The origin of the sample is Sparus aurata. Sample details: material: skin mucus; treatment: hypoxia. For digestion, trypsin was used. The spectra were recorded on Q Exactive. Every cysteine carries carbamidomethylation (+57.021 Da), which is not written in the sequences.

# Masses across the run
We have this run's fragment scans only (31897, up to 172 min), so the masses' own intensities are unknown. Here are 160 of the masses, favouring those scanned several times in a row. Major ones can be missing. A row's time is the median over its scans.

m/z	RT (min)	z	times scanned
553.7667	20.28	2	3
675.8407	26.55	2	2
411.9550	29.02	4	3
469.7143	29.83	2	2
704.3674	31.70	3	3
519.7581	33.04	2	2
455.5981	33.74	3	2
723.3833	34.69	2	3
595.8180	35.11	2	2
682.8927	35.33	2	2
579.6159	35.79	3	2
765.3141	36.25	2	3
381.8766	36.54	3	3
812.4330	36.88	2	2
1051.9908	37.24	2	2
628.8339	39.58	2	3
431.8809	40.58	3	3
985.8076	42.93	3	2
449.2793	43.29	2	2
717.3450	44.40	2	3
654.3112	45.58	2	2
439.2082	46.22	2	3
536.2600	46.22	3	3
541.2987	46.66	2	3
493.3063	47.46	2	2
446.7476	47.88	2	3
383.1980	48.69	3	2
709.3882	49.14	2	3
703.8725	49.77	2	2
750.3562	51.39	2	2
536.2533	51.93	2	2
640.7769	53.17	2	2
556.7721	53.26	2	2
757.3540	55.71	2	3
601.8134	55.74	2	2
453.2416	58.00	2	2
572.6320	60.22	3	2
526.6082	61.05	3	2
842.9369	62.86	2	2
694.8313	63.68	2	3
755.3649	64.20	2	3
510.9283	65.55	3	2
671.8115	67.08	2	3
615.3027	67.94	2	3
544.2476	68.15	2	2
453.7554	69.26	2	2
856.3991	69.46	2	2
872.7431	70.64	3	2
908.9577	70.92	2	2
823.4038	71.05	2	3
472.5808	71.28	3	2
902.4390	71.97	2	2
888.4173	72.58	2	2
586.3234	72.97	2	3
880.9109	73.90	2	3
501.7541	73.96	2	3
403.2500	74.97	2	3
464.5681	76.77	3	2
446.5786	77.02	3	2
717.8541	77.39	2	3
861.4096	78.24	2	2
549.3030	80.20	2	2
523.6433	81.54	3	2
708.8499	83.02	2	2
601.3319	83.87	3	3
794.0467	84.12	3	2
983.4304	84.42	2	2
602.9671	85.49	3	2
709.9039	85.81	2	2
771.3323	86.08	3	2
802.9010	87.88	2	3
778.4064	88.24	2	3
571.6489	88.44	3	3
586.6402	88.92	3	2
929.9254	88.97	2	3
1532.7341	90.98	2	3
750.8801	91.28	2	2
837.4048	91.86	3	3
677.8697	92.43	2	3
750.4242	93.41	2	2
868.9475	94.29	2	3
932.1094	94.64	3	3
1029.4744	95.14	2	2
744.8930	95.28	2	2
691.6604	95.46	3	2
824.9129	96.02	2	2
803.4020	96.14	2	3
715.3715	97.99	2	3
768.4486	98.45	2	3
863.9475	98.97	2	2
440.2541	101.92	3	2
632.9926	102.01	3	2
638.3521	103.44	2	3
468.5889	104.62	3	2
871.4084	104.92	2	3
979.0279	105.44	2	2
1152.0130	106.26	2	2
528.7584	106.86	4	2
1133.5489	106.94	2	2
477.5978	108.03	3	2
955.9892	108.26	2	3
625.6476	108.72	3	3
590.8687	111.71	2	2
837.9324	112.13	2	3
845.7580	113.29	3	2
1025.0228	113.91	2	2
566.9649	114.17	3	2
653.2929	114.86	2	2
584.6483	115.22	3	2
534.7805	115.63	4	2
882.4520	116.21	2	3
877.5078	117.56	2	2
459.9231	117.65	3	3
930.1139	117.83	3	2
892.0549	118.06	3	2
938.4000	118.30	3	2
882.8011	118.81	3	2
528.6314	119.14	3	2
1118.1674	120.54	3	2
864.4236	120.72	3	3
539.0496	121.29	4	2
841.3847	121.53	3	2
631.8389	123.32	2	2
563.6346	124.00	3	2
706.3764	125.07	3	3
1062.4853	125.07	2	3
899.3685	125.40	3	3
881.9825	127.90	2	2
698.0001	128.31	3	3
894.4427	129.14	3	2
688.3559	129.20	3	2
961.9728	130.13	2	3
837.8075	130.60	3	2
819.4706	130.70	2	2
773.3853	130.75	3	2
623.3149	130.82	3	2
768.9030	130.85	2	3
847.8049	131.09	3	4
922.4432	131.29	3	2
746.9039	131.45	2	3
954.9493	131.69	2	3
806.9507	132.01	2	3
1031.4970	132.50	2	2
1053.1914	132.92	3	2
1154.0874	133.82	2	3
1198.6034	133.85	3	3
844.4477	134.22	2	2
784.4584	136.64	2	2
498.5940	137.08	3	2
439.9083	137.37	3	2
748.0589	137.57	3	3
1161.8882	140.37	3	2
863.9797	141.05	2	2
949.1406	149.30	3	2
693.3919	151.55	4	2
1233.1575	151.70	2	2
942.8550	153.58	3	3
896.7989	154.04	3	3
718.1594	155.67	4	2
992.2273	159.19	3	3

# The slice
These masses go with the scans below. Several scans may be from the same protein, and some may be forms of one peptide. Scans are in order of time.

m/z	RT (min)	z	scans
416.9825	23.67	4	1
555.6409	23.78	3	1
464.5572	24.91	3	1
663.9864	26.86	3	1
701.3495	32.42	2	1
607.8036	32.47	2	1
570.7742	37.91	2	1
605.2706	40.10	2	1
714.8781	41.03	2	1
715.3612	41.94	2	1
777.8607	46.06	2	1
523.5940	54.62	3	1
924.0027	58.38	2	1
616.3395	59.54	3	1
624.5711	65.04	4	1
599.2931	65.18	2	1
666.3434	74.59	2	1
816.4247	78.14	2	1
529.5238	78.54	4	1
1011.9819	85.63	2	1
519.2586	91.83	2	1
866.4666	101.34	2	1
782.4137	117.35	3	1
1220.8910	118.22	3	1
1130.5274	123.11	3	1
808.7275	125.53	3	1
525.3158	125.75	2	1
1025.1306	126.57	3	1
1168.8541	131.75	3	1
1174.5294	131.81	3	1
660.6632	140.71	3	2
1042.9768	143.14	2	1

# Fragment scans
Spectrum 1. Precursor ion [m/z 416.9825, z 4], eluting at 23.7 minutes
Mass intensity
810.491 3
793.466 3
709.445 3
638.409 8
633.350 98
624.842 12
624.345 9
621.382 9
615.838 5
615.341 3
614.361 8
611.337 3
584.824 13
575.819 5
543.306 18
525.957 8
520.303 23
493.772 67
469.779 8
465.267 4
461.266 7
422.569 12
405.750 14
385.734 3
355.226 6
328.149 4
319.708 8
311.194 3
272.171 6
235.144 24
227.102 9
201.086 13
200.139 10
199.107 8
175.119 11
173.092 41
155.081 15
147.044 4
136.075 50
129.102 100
Plausible peptides:
- AEAKPETQTAPLRPR - 99%
Source protein: G3BP stress granule assembly factor 2b (G3BP2, A0A671WR87)
Peak identities: 633.35 y(11) 2+; 173.09 a(2); 520.30 y(9) 2+; 405.75 y(7) 2+; 584.82 y(10) 2+; 201.09 b(2); 624.84 y(11)-NH3 2+; 422.57 y(11) 3+; 175.12 y(1); 200.14 internal AK; 227.10 internal PE; 624.35 y(11)-H2O 2+; 621.38 y(5)-NH3; 469.78 y(8) 2+; 319.71 y(5) 2+; 638.41 y(5); 199.11 internal PE-CO; 461.27 y(8)-NH3 2+; 272.17 y(2); 355.23 y(6) 2+; 575.82 y(10)-H2O 2+; 465.27 y(12) 3+; 328.15 internal PET; 709.45 y(6); 793.47 y(7)-NH3; 311.19 y(5)-NH3 2+; 810.49 y(7)

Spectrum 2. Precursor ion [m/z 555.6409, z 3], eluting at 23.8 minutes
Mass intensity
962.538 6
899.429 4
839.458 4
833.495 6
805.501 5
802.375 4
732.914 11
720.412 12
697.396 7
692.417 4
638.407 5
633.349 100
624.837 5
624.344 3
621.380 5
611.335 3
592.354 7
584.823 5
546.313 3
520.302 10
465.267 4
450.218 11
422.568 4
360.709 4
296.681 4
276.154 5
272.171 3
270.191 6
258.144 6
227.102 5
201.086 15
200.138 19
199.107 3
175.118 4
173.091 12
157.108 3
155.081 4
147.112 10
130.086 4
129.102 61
Same neutral mass as scan 1, in a different charge state and at about the same time. The peaks in common include that scan's b(2), y(1), y(2), y(5), y(9) 2+, y(10) 2+, y(11) 2+ and y(12) 3+.
Plausible peptides:
- AEAKPETQTAPLRPR - 99%
Source protein: G3BP stress granule assembly factor 2b (G3BP2, A0A671WR87)
Peak identities: 633.35 y(11) 2+; 200.14 internal AK; 201.09 b(2); 173.09 a(2); 732.91 y(13) 2+; 520.30 y(9) 2+; 697.40 y(12) 2+; 584.82 y(10) 2+; 624.84 y(11)-NH3 2+; 638.41 y(5); 227.10 internal PE; 621.38 y(5)-NH3; 465.27 y(12) 3+; 175.12 y(1); 692.42 y(6)-NH3; 272.17 y(2); 624.34 y(11)-H2O 2+; 199.11 internal PE-CO; 157.11 y(1)-H2O
Probable second peptide in the scan: RLPPQQIEK (2+, m/z 554.83): 147.11 y(1); 270.19 b(2); 276.15 y(2); 592.35 b(5); 720.41 b(6); 833.50 b(7); 839.46 y(7); 962.54 b(8)

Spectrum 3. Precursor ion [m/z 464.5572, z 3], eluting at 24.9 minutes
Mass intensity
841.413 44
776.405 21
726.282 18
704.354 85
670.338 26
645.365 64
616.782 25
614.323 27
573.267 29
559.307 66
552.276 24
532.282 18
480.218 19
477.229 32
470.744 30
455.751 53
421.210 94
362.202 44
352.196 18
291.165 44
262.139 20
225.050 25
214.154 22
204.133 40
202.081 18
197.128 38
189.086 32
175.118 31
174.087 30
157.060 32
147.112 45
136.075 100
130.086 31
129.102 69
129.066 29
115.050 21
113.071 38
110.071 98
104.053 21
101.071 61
Plausible peptides:
- NSSYVHGGLDASGK - 99%
Source protein: G3BP stress granule assembly factor 2b (G3BP2, A0A671WR87)
Peak identities: 136.08 imm. Y; 110.07 imm. H; 421.21 y(9) 2+; 704.35 y(8); 129.10 y(1)-H2O; 147.11 y(1); 841.41 y(9); 291.17 y(3); 362.20 y(4); 204.13 y(2); 477.23 y(5); 130.09 y(1)-NH3; 470.74 y(10) 2+; 174.09 a(2); 552.28 y(11) 2+; 115.05 internal GG; 202.08 b(2)

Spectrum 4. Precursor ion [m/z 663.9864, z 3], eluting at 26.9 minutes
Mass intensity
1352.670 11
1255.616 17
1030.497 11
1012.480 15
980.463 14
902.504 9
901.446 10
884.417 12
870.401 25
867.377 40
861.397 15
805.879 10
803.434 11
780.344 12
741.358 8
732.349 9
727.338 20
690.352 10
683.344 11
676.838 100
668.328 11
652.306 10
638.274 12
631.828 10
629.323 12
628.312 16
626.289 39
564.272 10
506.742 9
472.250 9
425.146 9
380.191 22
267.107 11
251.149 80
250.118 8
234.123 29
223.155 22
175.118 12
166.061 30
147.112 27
Plausible peptides:
- LHEEEPPQNMRPGAAGEK - 90%
Source protein: Eukaryotic translation initiation factor 2A (EIF2A, A0A671TG11)
Peak identities: 676.84 y(13) 2+; 251.15 b(2); 626.29 y(17) 3+; 147.11 y(1); 870.40 y(16) 2+; 380.19 b(3); 223.16 a(2); 1255.62 y(12); 628.31 y(12) 2+; 861.40 y(16)-H2O 2+; 629.32 y(7); 638.27 b(5); 1030.50 y(10); 267.11 internal HE; 1352.67 y(13); 668.33 y(13)-NH3 2+; 805.88 y(15) 2+; 732.35 y(14)-H2O 2+; 741.36 y(14) 2+

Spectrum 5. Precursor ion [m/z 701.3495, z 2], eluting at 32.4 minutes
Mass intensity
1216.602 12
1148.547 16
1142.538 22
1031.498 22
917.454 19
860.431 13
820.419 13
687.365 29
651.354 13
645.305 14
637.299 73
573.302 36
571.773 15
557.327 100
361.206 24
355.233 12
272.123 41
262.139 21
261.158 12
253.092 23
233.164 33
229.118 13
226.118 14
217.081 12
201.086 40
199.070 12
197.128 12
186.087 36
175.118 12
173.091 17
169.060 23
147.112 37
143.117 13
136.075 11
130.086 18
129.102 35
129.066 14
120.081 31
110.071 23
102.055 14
Plausible peptides:
- GQSEENTVPVVDK - 90%
Source protein: Matrin-type domain-containing protein (LOC115589118, A0A671TNU1)
Peak identities: 557.33 y(5); 147.11 y(1); 186.09 b(2); 129.10 y(1)-H2O; 361.21 y(3); 169.06 b(2)-NH3; 262.14 y(2); 130.09 y(1)-NH3; 102.06 imm. E; 1216.60 y(11)

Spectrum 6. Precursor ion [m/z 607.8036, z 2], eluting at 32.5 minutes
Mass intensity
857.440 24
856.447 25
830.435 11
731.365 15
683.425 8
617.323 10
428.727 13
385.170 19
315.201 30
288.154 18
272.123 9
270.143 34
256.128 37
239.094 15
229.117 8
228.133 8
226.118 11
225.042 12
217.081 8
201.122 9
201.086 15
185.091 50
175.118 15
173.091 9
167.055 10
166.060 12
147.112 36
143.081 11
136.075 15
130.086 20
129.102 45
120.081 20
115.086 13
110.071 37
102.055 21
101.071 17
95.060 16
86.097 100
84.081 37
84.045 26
Plausible peptides:
- (+42.01)-AAAEVNGSSAPAK - 99%
Source protein: Heterogeneous nuclear ribonucleoprotein R (HNRNPR, A0A671XCU2)
Peak identities: 185.09 b(2); 129.10 y(1)-H2O; 84.08 imm. K-NH3; 256.13 b(3); 147.11 y(1); 315.20 y(3); 84.05 imm. E-H2O; 102.06 imm. E; 130.09 y(1)-NH3; 385.17 b(4); 731.37 y(8); 830.44 y(9); 617.32 y(7); 272.12 internal AAE; 201.12 y(2)-NH3; 228.13 a(3)

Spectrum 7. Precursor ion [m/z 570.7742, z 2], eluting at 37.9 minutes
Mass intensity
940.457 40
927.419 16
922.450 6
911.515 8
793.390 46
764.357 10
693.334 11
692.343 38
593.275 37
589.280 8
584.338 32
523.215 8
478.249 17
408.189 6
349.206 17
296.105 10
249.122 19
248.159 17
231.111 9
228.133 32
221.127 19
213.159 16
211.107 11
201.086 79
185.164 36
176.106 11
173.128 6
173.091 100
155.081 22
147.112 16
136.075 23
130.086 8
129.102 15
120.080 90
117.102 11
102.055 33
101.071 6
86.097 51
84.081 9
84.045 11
Plausible peptides:
- AEFTVDETTK - 99%
Source protein: Serpin peptidase inhibitor, clade A (alpha-1 antiproteinase, antitrypsin), member 1 (SERPINA4, A0A671VHN9)
Peak identities: 173.09 a(2); 120.08 imm. F; 201.09 b(2); 793.39 y(7); 940.46 y(8); 692.34 y(6); 593.28 y(5); 102.06 imm. E; 249.12 internal FT; 221.13 internal FT-CO; 349.21 y(3); 478.25 y(4); 248.16 y(2); 147.11 y(1); 129.10 y(1)-H2O; 84.05 imm. E-H2O; 84.08 imm. K-NH3; 231.11 internal FT-H2O; 130.09 y(1)-NH3; 922.45 y(8)-H2O

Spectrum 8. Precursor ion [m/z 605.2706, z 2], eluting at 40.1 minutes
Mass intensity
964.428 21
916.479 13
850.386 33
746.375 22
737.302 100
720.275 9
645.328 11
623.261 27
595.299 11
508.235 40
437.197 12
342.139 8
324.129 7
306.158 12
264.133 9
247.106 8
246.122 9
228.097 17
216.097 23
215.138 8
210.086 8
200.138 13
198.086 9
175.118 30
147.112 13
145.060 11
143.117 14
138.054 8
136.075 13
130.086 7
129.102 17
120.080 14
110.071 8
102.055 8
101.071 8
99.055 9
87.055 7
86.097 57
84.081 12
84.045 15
Plausible peptides:
- GSTNINDAMMR - 99%
Source protein: Inter-alpha-trypsin inhibitor heavy chain H3 (ITIH3, A0A671VC43)
Peak identities: 737.30 y(6); 86.10 imm. L/I; 508.24 y(4); 850.39 y(7); 175.12 y(1); 623.26 y(5); 216.10 internal TN; 964.43 y(8); 228.10 b(3)-H2O; 437.20 y(3); 306.16 y(2); 145.06 b(2); 720.28 y(6)-NH3; 198.09 internal TN-H2O; 342.14 b(4)-H2O; 87.06 imm. N

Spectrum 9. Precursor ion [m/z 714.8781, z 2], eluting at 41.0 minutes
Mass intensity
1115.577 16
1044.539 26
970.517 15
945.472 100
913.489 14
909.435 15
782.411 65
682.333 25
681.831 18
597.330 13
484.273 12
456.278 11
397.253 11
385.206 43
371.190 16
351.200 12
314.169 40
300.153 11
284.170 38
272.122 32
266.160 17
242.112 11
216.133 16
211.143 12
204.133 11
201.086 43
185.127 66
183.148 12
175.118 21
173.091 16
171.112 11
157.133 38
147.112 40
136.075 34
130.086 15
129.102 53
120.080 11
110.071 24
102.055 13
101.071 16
Plausible peptides:
- LAEAVYGQAEIHK - 99%
Source protein: G3BP stress granule assembly factor 2b (G3BP2, A0A671WR87)
Peak identities: 945.47 y(8); 185.13 b(2); 782.41 y(7); 129.10 y(1)-H2O; 385.21 b(4); 201.09 internal AE; 147.11 y(1); 314.17 b(3); 284.17 y(2); 157.13 a(2); 136.08 imm. Y; 272.12 internal AEA; 1044.54 y(9); 110.07 imm. H; 266.16 y(2)-H2O; 1115.58 y(10); 101.07 imm. Q; 173.09 internal AE-CO; 371.19 internal AEAV; 130.09 y(1)-NH3; 102.06 imm. E; 597.33 y(5); 484.27 b(5); 397.25 y(3); 456.28 a(5); 300.15 internal EAV; 171.11 internal AV

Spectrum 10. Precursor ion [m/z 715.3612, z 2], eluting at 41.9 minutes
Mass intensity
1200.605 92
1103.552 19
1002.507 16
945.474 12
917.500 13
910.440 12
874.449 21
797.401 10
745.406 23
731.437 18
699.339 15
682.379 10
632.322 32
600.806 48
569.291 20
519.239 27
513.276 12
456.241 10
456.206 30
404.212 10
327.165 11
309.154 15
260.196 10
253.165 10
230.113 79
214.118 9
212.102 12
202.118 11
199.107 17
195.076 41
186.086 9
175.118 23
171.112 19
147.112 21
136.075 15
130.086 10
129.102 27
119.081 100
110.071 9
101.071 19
Plausible peptides:
- TQPTQEIIDQEK - 99%
Source protein: Thymosin beta (tmsb1, A0A671W855)
Peak identities: 1200.61 y(10); 230.11 b(2); 600.81 y(10) 2+; 632.32 y(5); 456.21 internal PTQE; 519.24 y(4); 129.10 y(1)-H2O; 745.41 y(6); 147.11 y(1); 874.45 y(7); 569.29 internal PTQEI; 101.07 imm. Q; 171.11 internal PT-CO; 1103.55 y(9); 199.11 internal PT; 1002.51 y(8); 309.15 b(3)-H2O; 212.10 b(2)-H2O; 202.12 a(2); 327.17 b(3); 404.21 y(3); 130.09 y(1)-NH3; 682.38 internal PTQEII

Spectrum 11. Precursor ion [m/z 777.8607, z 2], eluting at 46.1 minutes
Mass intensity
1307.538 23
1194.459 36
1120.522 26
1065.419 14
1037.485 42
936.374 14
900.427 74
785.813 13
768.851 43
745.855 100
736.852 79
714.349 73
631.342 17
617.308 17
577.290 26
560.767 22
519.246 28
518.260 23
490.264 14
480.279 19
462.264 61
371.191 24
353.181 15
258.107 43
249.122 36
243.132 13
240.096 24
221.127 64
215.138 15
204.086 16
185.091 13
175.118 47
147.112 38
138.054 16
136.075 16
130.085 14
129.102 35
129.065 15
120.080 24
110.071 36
Plausible peptides:
- EQIM(+15.99)HWHDSLSR - 99%
Source protein: Serpin peptidase inhibitor, clade A (alpha-1 antiproteinase, antitrypsin), member 1 (SERPINA4, A0A671VHN9)
Peak identities: 745.86 precursor-CH4SO 2+; 900.43 y(7); 714.35 y(6); 462.26 y(4); 175.12 y(1); 768.85 precursor-H2O 2+; 258.11 b(2); 1037.49 y(8); 110.07 imm. H; 519.25 y(8) 2+; 1120.52 y(9)-CH4SO; 577.29 y(5); 371.19 b(3); 240.10 b(2)-H2O; 353.18 b(3)-H2O

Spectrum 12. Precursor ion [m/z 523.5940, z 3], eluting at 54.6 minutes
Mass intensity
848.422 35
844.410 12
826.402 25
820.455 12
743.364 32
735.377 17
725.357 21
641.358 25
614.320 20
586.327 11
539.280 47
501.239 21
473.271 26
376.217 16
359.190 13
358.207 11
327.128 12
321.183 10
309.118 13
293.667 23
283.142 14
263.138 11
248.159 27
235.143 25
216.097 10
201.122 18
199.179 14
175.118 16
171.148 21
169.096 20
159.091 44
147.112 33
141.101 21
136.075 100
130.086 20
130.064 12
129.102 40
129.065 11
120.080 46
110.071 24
Plausible peptides:
- SQRELETWYQTK - 99%
Source protein: Keratin, type I cytoskeletal 13-like (LOC115576003, A0A671WE89) (or a close relative)
Peak identities: 136.08 imm. Y; 539.28 y(4); 159.09 imm. W; 129.10 y(1)-H2O; 147.11 y(1); 743.36 b(6); 248.16 y(2); 826.40 y(6); 501.24 b(4); 725.36 y(5); 614.32 b(5); 130.09 y(1)-NH3; 376.22 y(3); 359.19 y(3)-NH3; 844.41 b(7); 358.21 y(3)-H2O; 586.33 a(5); 216.10 b(2)

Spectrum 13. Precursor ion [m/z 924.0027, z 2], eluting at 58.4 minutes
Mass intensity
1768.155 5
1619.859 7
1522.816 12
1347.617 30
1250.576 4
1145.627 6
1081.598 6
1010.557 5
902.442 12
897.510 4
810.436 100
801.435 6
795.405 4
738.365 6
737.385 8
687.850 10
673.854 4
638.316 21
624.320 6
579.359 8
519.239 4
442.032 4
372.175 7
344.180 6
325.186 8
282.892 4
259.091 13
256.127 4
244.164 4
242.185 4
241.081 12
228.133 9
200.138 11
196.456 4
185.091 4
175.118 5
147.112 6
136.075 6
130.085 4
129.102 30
Plausible peptides:
- NLPPSGTVASSGISPHVVK - 90%
Source protein: G3BP stress granule assembly factor 2b (G3BP2, A0A671WR87)
Peak identities: 810.44 y(17) 2+; 129.10 y(1)-H2O; 1522.82 y(16); 200.14 a(2); 228.13 b(2); 579.36 y(5); 325.19 b(3); 1619.86 y(17); 147.11 y(1); 1081.60 y(11); 801.44 y(17)-H2O 2+; 1010.56 y(10); 130.09 y(1)-NH3; 185.09 internal PS

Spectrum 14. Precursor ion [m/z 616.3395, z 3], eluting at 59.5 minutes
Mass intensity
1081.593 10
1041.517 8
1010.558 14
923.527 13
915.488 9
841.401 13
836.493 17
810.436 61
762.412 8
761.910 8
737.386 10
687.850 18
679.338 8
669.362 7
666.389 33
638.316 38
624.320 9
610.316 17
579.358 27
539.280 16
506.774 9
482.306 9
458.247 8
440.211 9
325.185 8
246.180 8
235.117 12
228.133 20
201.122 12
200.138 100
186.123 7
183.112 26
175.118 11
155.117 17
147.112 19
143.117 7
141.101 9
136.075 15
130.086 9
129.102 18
Same neutral mass as scan 13, at another charge. Recurring here: scan 13's b(2), b(3), y(1), y(5), y(10), y(11) and y(17) 2+.
Plausible peptides:
- NLPPSGTVASSGISPHVVK - 99%
Source protein: G3BP stress granule assembly factor 2b (G3BP2, A0A671WR87)
Peak identities: 200.14 a(2); 810.44 y(17) 2+; 666.39 y(6); 579.36 y(5); 183.11 internal TV-H2O; 228.13 b(2); 147.11 y(1); 129.10 y(1)-H2O; 836.49 y(8); 539.28 internal PPSGTV; 1010.56 y(10); 923.53 y(9); 201.12 internal TV; 235.12 internal PH; 1081.59 y(11); 130.09 y(1)-NH3; 440.21 internal PPSGT; 482.31 y(4); 762.41 y(16) 2+ 13C; 761.91 y(16) 2+; 246.18 y(2); 325.19 b(3)

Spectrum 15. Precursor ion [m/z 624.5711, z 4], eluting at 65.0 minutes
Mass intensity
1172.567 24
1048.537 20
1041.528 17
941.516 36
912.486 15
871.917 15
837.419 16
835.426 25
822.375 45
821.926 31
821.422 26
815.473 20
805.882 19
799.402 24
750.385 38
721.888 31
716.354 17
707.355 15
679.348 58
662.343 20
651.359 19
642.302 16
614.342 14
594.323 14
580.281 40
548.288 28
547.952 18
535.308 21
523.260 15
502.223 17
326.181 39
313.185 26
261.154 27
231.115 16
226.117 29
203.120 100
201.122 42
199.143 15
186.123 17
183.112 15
Plausible peptides:
- GPRPDGVASSESQTGKPHLSFVNK - 90%
Source protein: G3BP stress granule assembly factor 2b (G3BP2, A0A671WR87)
Peak identities: 679.35 b(7); 580.28 b(6); 750.39 b(8); 941.52 y(8); 721.89 y(13) 2+; 261.15 y(2); 535.31 y(9) 2+; 837.42 b(9); 523.26 b(5); 614.34 y(11) 2+; 594.32 y(5)
Probable second peptide in the scan: MVDDLQMELHTTNQAK (3+, m/z 625.30): 231.12 b(2); 662.34 y(6); 799.40 y(7); 912.49 y(8); 1041.53 y(9); 1172.57 y(10)

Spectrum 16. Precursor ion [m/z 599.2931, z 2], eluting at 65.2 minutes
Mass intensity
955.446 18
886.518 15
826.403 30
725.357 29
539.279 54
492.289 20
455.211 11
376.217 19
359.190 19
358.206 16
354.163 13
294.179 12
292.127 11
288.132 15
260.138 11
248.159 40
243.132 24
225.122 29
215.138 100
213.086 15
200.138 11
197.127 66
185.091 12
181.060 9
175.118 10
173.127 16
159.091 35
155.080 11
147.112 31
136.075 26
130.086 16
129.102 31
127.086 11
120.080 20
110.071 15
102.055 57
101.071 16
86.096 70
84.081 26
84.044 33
Relative to scan 12, the neutral mass is about 371.19 Da lighter. The peaks in common include that scan's y(1), y(2), y(3), y(4), y(5) and y(6). Moved by the same mass: scan 12's b(5) to 243.13 (b(2) here).
Plausible peptides:
- ELETWYQTK - 99%
Source protein: Keratin, type I cytoskeletal 13-like (LOC115576003, A0A671WE89) (or a close relative)
Peak identities: 215.14 a(2); 86.10 imm. L/I; 102.06 a(1); 539.28 y(4); 248.16 y(2); 159.09 imm. W; 84.04 imm. E-H2O; 129.10 y(1)-H2O; 147.11 y(1); 826.40 y(6); 225.12 b(2)-H2O; 725.36 y(5); 136.08 imm. Y; 84.08 imm. K-NH3; 243.13 b(2); 359.19 y(3)-NH3; 376.22 y(3); 955.45 y(7); 130.09 y(1)-NH3; 101.07 imm. Q; 358.21 y(3)-H2O; 288.13 internal TW; 354.16 b(3)-H2O; 292.13 internal YQ; 260.14 internal TW-CO; 455.21 b(4)-H2O

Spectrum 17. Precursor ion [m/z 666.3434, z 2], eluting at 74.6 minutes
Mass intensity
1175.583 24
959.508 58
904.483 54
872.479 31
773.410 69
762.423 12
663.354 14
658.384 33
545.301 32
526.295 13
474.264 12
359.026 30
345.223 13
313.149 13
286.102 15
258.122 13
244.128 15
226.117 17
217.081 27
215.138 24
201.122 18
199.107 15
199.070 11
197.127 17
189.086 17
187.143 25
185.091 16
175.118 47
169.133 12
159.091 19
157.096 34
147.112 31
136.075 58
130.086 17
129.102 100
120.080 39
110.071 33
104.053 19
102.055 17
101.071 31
Plausible peptides:
- GVSESVDLAEAVR - 99%
Source protein: N-alpha-acetyltransferase 15, NatA auxiliary subunit a (NAA15, A0A671VA13)
Peak identities: 129.10 a(2); 773.41 y(7); 959.51 y(9); 175.12 y(1); 157.10 b(2); 658.38 y(6); 545.30 y(5); 872.48 y(8); 217.08 internal SE; 1175.58 y(11); 226.12 b(3)-H2O; 189.09 internal SE-CO; 102.06 imm. E; 244.13 b(3); 345.22 y(3); 474.26 y(4); 199.07 internal SE-H2O

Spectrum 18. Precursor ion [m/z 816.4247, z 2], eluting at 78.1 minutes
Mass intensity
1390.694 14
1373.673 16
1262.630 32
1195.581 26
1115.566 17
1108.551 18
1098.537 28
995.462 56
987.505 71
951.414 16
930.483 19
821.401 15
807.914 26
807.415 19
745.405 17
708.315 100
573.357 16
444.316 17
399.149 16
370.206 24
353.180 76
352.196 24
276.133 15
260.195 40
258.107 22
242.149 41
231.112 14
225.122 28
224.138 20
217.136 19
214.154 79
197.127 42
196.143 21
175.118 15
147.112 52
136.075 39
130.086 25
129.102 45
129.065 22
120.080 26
Plausible peptides:
- QIQFQGGQGDEAILK - 99%
Source protein: Osteoclast-stimulating factor 1 (myo1eb, A0A671UE07)
Peak identities: 214.15 a(2); 353.18 b(3)-NH3; 987.51 y(10); 147.11 y(1); 129.10 y(1)-H2O; 242.15 b(2); 260.20 y(2); 1262.63 y(12); 225.12 b(2)-NH3; 1098.54 y(11)-NH3; 120.08 imm. F; 807.91 precursor-H2O 2+ 13C; 130.09 y(1)-NH3; 352.20 b(3)-H2O; 370.21 b(3); 224.14 b(2)-H2O; 930.48 y(9); 807.42 precursor-H2O 2+; 1115.57 y(11); 745.41 y(7); 444.32 y(4); 1373.67 y(13)-NH3; 573.36 y(5); 276.13 internal QF; 1390.69 y(13)

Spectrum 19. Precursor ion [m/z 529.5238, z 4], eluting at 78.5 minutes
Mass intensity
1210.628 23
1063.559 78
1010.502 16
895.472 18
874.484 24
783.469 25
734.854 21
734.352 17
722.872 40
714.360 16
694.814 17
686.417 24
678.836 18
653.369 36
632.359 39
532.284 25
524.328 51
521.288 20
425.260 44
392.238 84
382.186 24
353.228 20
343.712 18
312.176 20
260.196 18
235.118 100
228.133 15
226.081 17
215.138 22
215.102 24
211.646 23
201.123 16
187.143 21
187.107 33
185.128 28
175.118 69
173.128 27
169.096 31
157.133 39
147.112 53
Plausible peptides:
- VDNQTIPHFPANQEVLHR - 99%
Source protein: Adenylosuccinate synthetase isozyme 2 (ADSS2, A0A671YIF1)
Peak identities: 1063.56 y(9); 175.12 y(1); 524.33 y(4); 425.26 y(3); 722.87 y(12) 2+; 653.37 y(5); 187.11 a(2); 532.28 y(9) 2+; 382.19 internal PHF; 215.10 b(2); 1210.63 y(10); 312.18 y(2); 895.47 y(7); 714.36 y(12)-NH3 2+

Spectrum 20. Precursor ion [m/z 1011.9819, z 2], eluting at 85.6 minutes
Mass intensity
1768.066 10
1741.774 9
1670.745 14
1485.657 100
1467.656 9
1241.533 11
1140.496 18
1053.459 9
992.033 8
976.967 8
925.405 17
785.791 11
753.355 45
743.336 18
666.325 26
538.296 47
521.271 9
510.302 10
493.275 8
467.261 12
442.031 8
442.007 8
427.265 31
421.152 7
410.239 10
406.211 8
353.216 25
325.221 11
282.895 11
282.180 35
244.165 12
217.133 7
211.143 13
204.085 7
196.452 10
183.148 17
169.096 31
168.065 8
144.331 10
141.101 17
Plausible peptides:
- APLAGQPFTSQGDSPYCVK - 99%
Source protein: Four and a half LIM domains 3b (FHL3, A0A671U8K2)
Peak identities: 1485.66 y(13); 538.30 b(6); 753.36 y(6); 282.18 b(3); 169.10 b(2); 666.33 y(5); 353.22 b(4); 1140.50 y(10); 743.34 y(13) 2+; 183.15 internal PL-CO; 925.41 y(8); 141.10 a(2); 1670.75 y(15); 211.14 internal PL; 467.26 internal PLAGQ; 1241.53 y(11); 325.22 a(4); 510.30 a(6); 410.24 b(5); 521.27 b(6)-NH3; 1467.66 y(13)-H2O; 1741.77 y(16); 1053.46 y(9); 406.21 y(3); 421.15 internal PYC

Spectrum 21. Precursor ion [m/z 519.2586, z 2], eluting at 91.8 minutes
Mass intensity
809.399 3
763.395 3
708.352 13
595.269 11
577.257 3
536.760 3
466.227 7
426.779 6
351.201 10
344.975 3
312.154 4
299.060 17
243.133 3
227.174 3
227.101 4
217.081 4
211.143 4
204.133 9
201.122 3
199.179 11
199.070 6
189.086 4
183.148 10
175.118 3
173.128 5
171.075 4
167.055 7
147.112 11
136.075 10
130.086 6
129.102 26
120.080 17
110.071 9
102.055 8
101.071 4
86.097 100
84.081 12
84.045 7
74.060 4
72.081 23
Plausible peptides:
- ESILEDFGK - 99%
Source protein: Heterogeneous nuclear ribonucleoprotein R (HNRNPR, A0A671XCU2)
Peak identities: 86.10 imm. L/I; 129.10 y(1)-H2O; 120.08 imm. F; 708.35 y(6); 84.08 imm. K-NH3; 595.27 y(5); 199.18 internal IL-CO; 147.11 y(1); 351.20 y(3); 204.13 y(2); 102.06 a(1); 84.05 imm. E-H2O; 466.23 y(4); 130.09 y(1)-NH3; 199.07 b(2)-H2O; 173.13 internal SI-CO; 217.08 b(2); 312.15 b(3)-H2O; 189.09 a(2); 227.17 internal IL; 201.12 internal SI; 243.13 internal LE; 577.26 y(5)-H2O

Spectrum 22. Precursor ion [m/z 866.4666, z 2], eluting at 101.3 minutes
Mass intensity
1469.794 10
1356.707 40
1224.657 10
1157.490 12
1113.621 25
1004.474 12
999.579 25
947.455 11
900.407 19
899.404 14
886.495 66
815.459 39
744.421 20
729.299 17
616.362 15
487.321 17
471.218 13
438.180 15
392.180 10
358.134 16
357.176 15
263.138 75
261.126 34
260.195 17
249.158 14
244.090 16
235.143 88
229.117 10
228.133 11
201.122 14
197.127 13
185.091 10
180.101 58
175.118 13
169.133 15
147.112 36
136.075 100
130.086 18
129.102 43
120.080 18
Plausible peptides:
- VYIDQNLAAQENILK - 99%
Source protein: Tyrosine-protein phosphatase non-receptor type 23 (PTPN23, A0A671VJB7)
Peak identities: 136.08 imm. Y; 235.14 a(2); 263.14 b(2); 886.50 y(8); 129.10 y(1)-H2O; 1356.71 y(12); 815.46 y(7); 147.11 y(1); 1113.62 y(10); 999.58 y(9); 744.42 y(6); 130.09 y(1)-NH3; 260.20 y(2); 487.32 y(4); 358.13 internal DQN; 244.09 internal DQ; 616.36 y(5); 357.18 internal IDQ; 201.12 internal ID-CO; 471.22 internal IDQN; 228.13 internal NL; 1469.79 y(13); 229.12 internal ID; 1224.66 y(11)-NH3; 392.18 internal YID

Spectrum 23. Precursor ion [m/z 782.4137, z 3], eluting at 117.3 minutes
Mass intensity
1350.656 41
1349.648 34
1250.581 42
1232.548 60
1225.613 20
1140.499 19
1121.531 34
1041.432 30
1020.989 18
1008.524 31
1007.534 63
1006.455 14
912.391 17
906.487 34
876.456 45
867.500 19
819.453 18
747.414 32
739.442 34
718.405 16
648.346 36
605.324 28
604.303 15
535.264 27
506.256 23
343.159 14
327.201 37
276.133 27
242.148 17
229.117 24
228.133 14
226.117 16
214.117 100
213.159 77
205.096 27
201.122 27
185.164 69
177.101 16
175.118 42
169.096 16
Plausible peptides:
- QLRDLIQQDDITSTLVTTER - 99%
Source protein: Tyrosine-protein phosphatase non-receptor type 23 (PTPN23, A0A671VJB7)
Peak identities: 1007.53 y(9); 175.12 y(1); 1350.66 y(12); 739.44 b(6); 906.49 y(8); 605.32 y(5); 506.26 y(4); 1225.61 b(10); 867.50 b(7); 819.45 y(7); 242.15 b(2); 718.41 y(6); 604.30 b(10)-H2O 2+

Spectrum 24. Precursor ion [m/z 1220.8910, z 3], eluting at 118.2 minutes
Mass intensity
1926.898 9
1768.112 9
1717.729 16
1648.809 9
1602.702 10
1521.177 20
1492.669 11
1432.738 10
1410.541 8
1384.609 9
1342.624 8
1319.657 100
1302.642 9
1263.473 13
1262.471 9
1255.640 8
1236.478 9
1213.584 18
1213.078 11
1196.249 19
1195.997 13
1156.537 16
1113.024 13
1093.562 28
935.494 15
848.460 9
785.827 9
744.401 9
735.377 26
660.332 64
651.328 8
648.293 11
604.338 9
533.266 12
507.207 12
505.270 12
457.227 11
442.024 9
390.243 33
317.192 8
Plausible peptides:
- LIDDYGGDEEELSGGGGAGGYSELPEGTSIMVDSKR - 90%
Source protein: Purine rich element binding protein B (PURB, A0A671X7F6)
Peak identities: 1319.66 y(12); 660.33 y(12) 2+; 390.24 y(3); 1093.56 y(10); 735.38 y(6); 1521.18 y(31) 2+; 1213.58 y(25) 2+ 13C; 1717.73 y(34) 2+; 1156.54 y(24) 2+; 935.49 y(8); 1113.02 y(23) 2+; 505.27 y(4); 507.21 internal IDDY; 457.23 b(4); 1492.67 y(30) 2+; 1213.08 y(25) 2+; 1432.74 y(13); 1602.70 y(32) 2+; 1648.81 y(15); 848.46 y(7); 604.34 y(5); 1236.48 b(11); 651.33 y(12)-H2O 2+

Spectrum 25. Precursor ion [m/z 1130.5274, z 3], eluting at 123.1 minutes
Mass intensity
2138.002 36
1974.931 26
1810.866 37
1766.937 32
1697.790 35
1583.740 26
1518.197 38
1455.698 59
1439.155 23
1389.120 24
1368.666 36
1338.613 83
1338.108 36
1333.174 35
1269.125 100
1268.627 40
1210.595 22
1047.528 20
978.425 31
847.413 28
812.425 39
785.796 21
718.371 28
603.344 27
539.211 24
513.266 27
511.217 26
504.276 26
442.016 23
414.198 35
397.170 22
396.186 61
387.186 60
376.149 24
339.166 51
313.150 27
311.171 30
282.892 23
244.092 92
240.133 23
Plausible peptides:
- ENLGVTTPDYYYYLNQSGTYTVEDVNDKK - 99%
Source protein: Osteoclast-stimulating factor 1 (myo1eb, A0A671UE07)
Peak identities: 244.09 b(2); 1338.61 y(22) 2+ 13C; 396.19 b(4)-H2O; 1455.70 y(13); 339.17 b(3)-H2O; 1810.87 y(16); 1368.67 y(12); 1338.11 y(22) 2+; 1697.79 y(15); 414.20 b(4); 718.37 y(6); 847.41 y(7); 513.27 b(5); 603.34 y(5); 504.28 y(4); 1583.74 y(14); 376.15 internal PDY; 539.21 internal PDYY; 1439.16 y(24) 2+; 397.17 b(4)-NH3; 1210.60 y(10); 1047.53 y(9)

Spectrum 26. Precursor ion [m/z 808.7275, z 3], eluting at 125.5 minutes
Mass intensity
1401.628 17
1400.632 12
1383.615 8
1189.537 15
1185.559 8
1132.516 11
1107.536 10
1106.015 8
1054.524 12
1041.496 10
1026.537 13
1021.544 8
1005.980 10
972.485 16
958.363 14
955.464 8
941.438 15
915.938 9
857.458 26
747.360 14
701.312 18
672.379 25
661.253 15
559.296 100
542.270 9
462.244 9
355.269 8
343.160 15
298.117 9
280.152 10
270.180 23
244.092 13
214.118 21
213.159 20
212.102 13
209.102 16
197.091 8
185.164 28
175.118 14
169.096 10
Plausible peptides:
- VNEAYQHLFHMLGHSQQEQK - 90%
Source protein: Serpin peptidase inhibitor, clade A (alpha-1 antiproteinase, antitrypsin), member 1 (SERPINA4, A0A671VHN9)
Peak identities: 214.12 b(2); 941.44 y(8); 343.16 b(3); 747.36 y(6); 1054.52 y(9); 1041.50 y(17) 2+; 1005.98 y(16) 2+; 915.94 y(15)-NH3 2+; 542.27 internal YQHL; 955.46 b(8); 1106.02 y(18) 2+; 1185.56 y(10); 197.09 b(2)-NH3

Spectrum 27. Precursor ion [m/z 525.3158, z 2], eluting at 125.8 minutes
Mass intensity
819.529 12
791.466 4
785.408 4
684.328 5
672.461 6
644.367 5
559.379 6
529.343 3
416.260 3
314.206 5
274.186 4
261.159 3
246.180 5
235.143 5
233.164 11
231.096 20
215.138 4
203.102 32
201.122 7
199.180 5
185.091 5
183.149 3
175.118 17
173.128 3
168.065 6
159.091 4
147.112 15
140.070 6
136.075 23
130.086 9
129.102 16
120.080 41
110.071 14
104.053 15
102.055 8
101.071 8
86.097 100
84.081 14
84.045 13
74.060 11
Plausible peptides:
- TEFLSLLVK - 99%
Source protein: Osteoclast-stimulating factor 1 (myo1eb, A0A671UE07)
Peak identities: 86.10 imm. L/I; 120.08 imm. F; 203.10 a(2); 231.10 b(2); 129.10 y(1)-H2O; 147.11 y(1); 84.08 imm. K-NH3; 84.05 imm. E-H2O; 819.53 y(7); 74.06 a(1); 233.16 internal FL-CO; 130.09 y(1)-NH3; 102.06 imm. E; 201.12 internal LS; 559.38 y(5); 672.46 y(6); 314.21 internal LSL; 246.18 y(2); 173.13 internal LS-CO; 261.16 internal FL

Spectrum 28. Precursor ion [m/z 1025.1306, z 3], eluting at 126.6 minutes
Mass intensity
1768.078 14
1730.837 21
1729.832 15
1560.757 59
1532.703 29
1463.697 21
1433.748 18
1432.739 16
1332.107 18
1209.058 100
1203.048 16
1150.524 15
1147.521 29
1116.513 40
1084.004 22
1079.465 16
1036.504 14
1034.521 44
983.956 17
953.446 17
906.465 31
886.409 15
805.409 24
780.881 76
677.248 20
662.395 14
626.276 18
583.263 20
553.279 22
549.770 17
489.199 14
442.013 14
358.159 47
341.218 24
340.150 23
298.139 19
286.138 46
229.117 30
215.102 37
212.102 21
Plausible peptides:
- EVEMYQGAAQYENPPHIYALADNMYR - 90%
Source protein: a variant or close relative of Osteoclast-stimulating factor 1 (myo1eb, A0A671UE07)
Peak identities: 780.88 y(13) 2+; 1560.76 y(13); 358.16 b(3); 1116.51 y(9); 229.12 b(2); 1147.52 y(20) 2+; 340.15 b(3)-H2O; 1463.70 y(12); 583.26 y(4); 953.45 y(8); 983.96 y(16) 2+; 1203.05 y(21)-NH3 2+; 489.20 b(4)

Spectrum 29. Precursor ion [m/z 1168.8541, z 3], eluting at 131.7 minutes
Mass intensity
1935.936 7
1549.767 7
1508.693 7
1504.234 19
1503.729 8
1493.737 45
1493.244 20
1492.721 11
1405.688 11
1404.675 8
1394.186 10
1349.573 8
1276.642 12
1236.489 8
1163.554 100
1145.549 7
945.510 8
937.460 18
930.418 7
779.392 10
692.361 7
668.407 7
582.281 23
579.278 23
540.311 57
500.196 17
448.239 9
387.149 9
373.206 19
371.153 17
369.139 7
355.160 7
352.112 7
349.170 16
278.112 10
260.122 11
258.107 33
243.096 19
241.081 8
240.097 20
Against scan 24, this peptide measures about 156.11 Da lighter. The peaks in common include that scan's b(11). Shifted by that mass: scan 24's y(5) to 448.24 (y(4) here), y(6) to 579.28 (y(5) here), y(7) to 692.36 (y(6) here), y(8) to 779.39 (y(7) here), y(10) to 937.46 (y(9) here).
Plausible peptides:
- LIDDYGGDEEELSGGGGAGGYSELPEGTSIMVDSK - 90%
Source protein: Purine rich element binding protein B (PURB, A0A671X7F6)
Peak identities: 1163.55 y(11); 582.28 y(11) 2+; 579.28 y(5); 937.46 y(9); 349.17 y(3); 1276.64 y(12); 1405.69 y(13); 1492.72 y(14); 779.39 y(7); 278.11 internal YGG; 448.24 y(4); 1236.49 b(11); 1349.57 b(12); 1145.55 y(11)-H2O; 692.36 y(6)

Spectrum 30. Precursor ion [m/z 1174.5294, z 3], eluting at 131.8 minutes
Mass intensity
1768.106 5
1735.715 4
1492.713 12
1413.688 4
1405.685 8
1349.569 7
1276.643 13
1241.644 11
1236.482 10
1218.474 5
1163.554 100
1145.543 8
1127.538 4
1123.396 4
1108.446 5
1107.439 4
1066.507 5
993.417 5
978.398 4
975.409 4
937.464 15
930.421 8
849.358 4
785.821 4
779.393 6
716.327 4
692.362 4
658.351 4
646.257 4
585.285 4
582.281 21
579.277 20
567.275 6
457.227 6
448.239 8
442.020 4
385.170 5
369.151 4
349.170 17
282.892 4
Plausible peptides:
- LIDDYGGDEEELSGGGGAGGYSELP(+15.99)EGTSIMVDSK selected as M+1 - 90%
Source protein: Purine rich element binding protein B (PURB, A0A671X7F6)
Peak identities: 579.28 y(5); 349.17 y(3); 937.46 y(9); 1236.48 b(11); 448.24 y(4); 1349.57 b(12); 779.39 y(7); 457.23 b(4); 1218.47 b(11)-H2O; 1066.51 y(10); 1108.45 b(10) 13C; 716.33 b(7)-H2O; 1107.44 b(10); 849.36 b(8); 1735.72 b(18); 692.36 y(6); 978.40 b(9)

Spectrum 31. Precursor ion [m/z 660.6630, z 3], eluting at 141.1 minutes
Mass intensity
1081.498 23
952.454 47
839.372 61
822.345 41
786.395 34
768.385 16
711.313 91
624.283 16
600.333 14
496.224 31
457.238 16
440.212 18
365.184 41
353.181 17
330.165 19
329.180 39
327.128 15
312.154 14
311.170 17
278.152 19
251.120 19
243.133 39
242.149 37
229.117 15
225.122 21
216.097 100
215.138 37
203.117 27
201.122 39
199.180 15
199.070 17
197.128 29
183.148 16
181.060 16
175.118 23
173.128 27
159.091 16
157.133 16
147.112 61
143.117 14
Plausible peptides:
- SQLQSLEIELQSQMSMK - 99%
Source protein: Keratin, type I cytoskeletal 13-like (LOC115576003, A0A671WE89) (or a close relative)
Peak identities: 216.10 b(2); 711.31 y(6); 147.11 y(1); 839.37 y(7); 952.45 y(8); 365.18 y(3); 822.35 y(7)-NH3; 243.13 internal LE; 201.12 internal SL; 329.18 b(3); 242.15 internal QL; 215.14 internal LE-CO; 786.40 b(7); 496.22 y(4); 173.13 internal SL-CO; 1081.50 y(9); 225.12 internal LE-H2O; 278.15 y(2); 330.17 internal SLE; 440.21 b(4)-NH3; 199.07 b(2)-NH3; 311.17 b(3)-H2O; 457.24 b(4); 624.28 y(5); 768.39 b(7)-H2O; 312.15 b(3)-NH3

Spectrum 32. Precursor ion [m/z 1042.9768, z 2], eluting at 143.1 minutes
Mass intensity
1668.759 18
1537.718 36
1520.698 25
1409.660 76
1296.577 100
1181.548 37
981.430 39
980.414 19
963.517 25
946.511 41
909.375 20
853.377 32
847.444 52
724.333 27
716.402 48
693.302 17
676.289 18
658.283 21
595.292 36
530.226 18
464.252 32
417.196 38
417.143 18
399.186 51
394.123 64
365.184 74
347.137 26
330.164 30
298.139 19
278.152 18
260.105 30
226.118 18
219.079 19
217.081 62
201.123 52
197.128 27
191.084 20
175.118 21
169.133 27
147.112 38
Plausible peptides:
- TDLSMQIDSLQEEMVSMK - 99%
Source protein: Keratin, type I cytoskeletal 13-like (LOC115576003, A0A671WE89) (or a close relative)
Peak identities: 1296.58 y(11); 1409.66 y(12); 365.18 y(3); 217.08 b(2); 201.12 internal LS; 399.19 b(4)-H2O; 981.43 y(8); 147.11 y(1); 417.20 b(4); 1181.55 y(10); 1537.72 y(13); 595.29 y(5); 464.25 y(4); 853.38 y(7); 260.11 internal MQ; 330.16 b(3); 724.33 y(6); 347.14 internal SMQ; 1520.70 y(13)-NH3; 658.28 b(6)-H2O; 191.08 internal SM-CO; 219.08 internal SM; 676.29 b(6); 1668.76 y(14); 278.15 y(2); 530.23 b(5)-H2O

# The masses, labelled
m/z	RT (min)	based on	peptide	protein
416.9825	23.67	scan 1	AEAKPETQTAPLRPR	G3BP2
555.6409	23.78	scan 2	AEAKPETQTAPLRPR	G3BP2
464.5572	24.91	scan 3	NSSYVHGGLDASGK	G3BP2
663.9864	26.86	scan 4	LHEEEPPQNMRPGAAGEK	EIF2A
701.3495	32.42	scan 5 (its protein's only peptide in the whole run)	GQSEENTVPVVDK	Matrin-type domain-containing protein (A0A671TNU1) (rests on one peptide)
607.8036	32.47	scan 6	(+42.01)-AAAEVNGSSAPAK	HNRNPR
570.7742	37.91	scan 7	AEFTVDETTK	SERPINA4
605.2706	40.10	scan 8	GSTNINDAMMR	ITIH3
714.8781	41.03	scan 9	LAEAVYGQAEIHK	G3BP2
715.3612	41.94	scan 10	TQPTQEIIDQEK	tmsb1
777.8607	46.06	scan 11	EQIM(+15.99)HWHDSLSR	SERPINA4
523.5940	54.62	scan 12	SQRELETWYQTK	Keratin, type I cytoskeletal 13-like (A0A671WE89) (or a close relative)
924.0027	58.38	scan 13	NLPPSGTVASSGISPHVVK	G3BP2
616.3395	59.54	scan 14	NLPPSGTVASSGISPHVVK	G3BP2
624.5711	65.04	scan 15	GPRPDGVASSESQTGKPHLSFVNK	G3BP2
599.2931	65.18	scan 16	ELETWYQTK	Keratin, type I cytoskeletal 13-like (A0A671WE89) (or a close relative)
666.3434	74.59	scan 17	GVSESVDLAEAVR	NAA15
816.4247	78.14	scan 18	QIQFQGGQGDEAILK	myo1eb
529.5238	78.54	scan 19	VDNQTIPHFPANQEVLHR	ADSS2
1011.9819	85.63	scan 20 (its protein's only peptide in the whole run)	APLAGQPFTSQGDSPYCVK	FHL3 (rests on one peptide)
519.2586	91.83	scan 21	ESILEDFGK	HNRNPR
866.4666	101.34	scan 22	VYIDQNLAAQENILK	PTPN23
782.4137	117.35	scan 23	QLRDLIQQDDITSTLVTTER	PTPN23
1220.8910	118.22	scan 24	LIDDYGGDEEELSGGGGAGGYSELPEGTSIMVDSKR	PURB
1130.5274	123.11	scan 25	ENLGVTTPDYYYYLNQSGTYTVEDVNDKK	myo1eb
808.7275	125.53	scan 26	VNEAYQHLFHMLGHSQQEQK	SERPINA4
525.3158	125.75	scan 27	TEFLSLLVK	myo1eb
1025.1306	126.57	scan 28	EVEMYQGAAQYENPPHIYALADNMYR	a variant or close relative of myo1eb
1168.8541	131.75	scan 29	LIDDYGGDEEELSGGGGAGGYSELPEGTSIMVDSK	PURB
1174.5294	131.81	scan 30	LIDDYGGDEEELSGGGGAGGYSELP(+15.99)EGTSIMVDSK selected as M+1	PURB
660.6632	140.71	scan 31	SQLQSLEIELQSQMSMK	Keratin, type I cytoskeletal 13-like (A0A671WE89) (or a close relative)
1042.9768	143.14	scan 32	TDLSMQIDSLQEEMVSMK	Keratin, type I cytoskeletal 13-like (A0A671WE89) (or a close relative)

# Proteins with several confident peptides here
- Scans 1, 2, 3, 9, 13, 14 and 15: 5 peptides of G3BP stress granule assembly factor 2b (G3BP2, A0A671WR87). These scans cover residues 37-63, 254-272, 280-294 and 308-331 of its 508 residues.
- Scans 6 and 21: 2 peptides of Heterogeneous nuclear ribonucleoprotein R (HNRNPR, A0A671XCU2). These scans cover residues 10-22 and 268-276 of its 620 residues.
- Scans 7, 11 and 26: 3 peptides of Serpin peptidase inhibitor, clade A (alpha-1 antiproteinase, antitrypsin), member 1 (SERPINA4, A0A671VHN9). These scans cover residues 138-157, 252-261 and 316-327 of its 440 residues.
- Scans 12, 16, 31 and 32: 4 peptides of Keratin, type I cytoskeletal 13-like (LOC115576003, A0A671WE89). These scans cover residues 219-236, 284-295 and 322-338 of its 409 residues.
- Scans 18, 25, 27 and 28: 4 peptides of Osteoclast-stimulating factor 1 (myo1eb, A0A671UE07) or of its close relatives.
- Scans 22 and 23: 2 peptides of Tyrosine-protein phosphatase non-receptor type 23 (PTPN23, A0A671VJB7). These scans cover residues 578-597 and 616-630 of its 1940 residues.
- Scans 24, 29 and 30: 2 peptides of Purine rich element binding protein B (PURB, A0A671X7F6). These scans cover residues 198-233 of its 309 residues.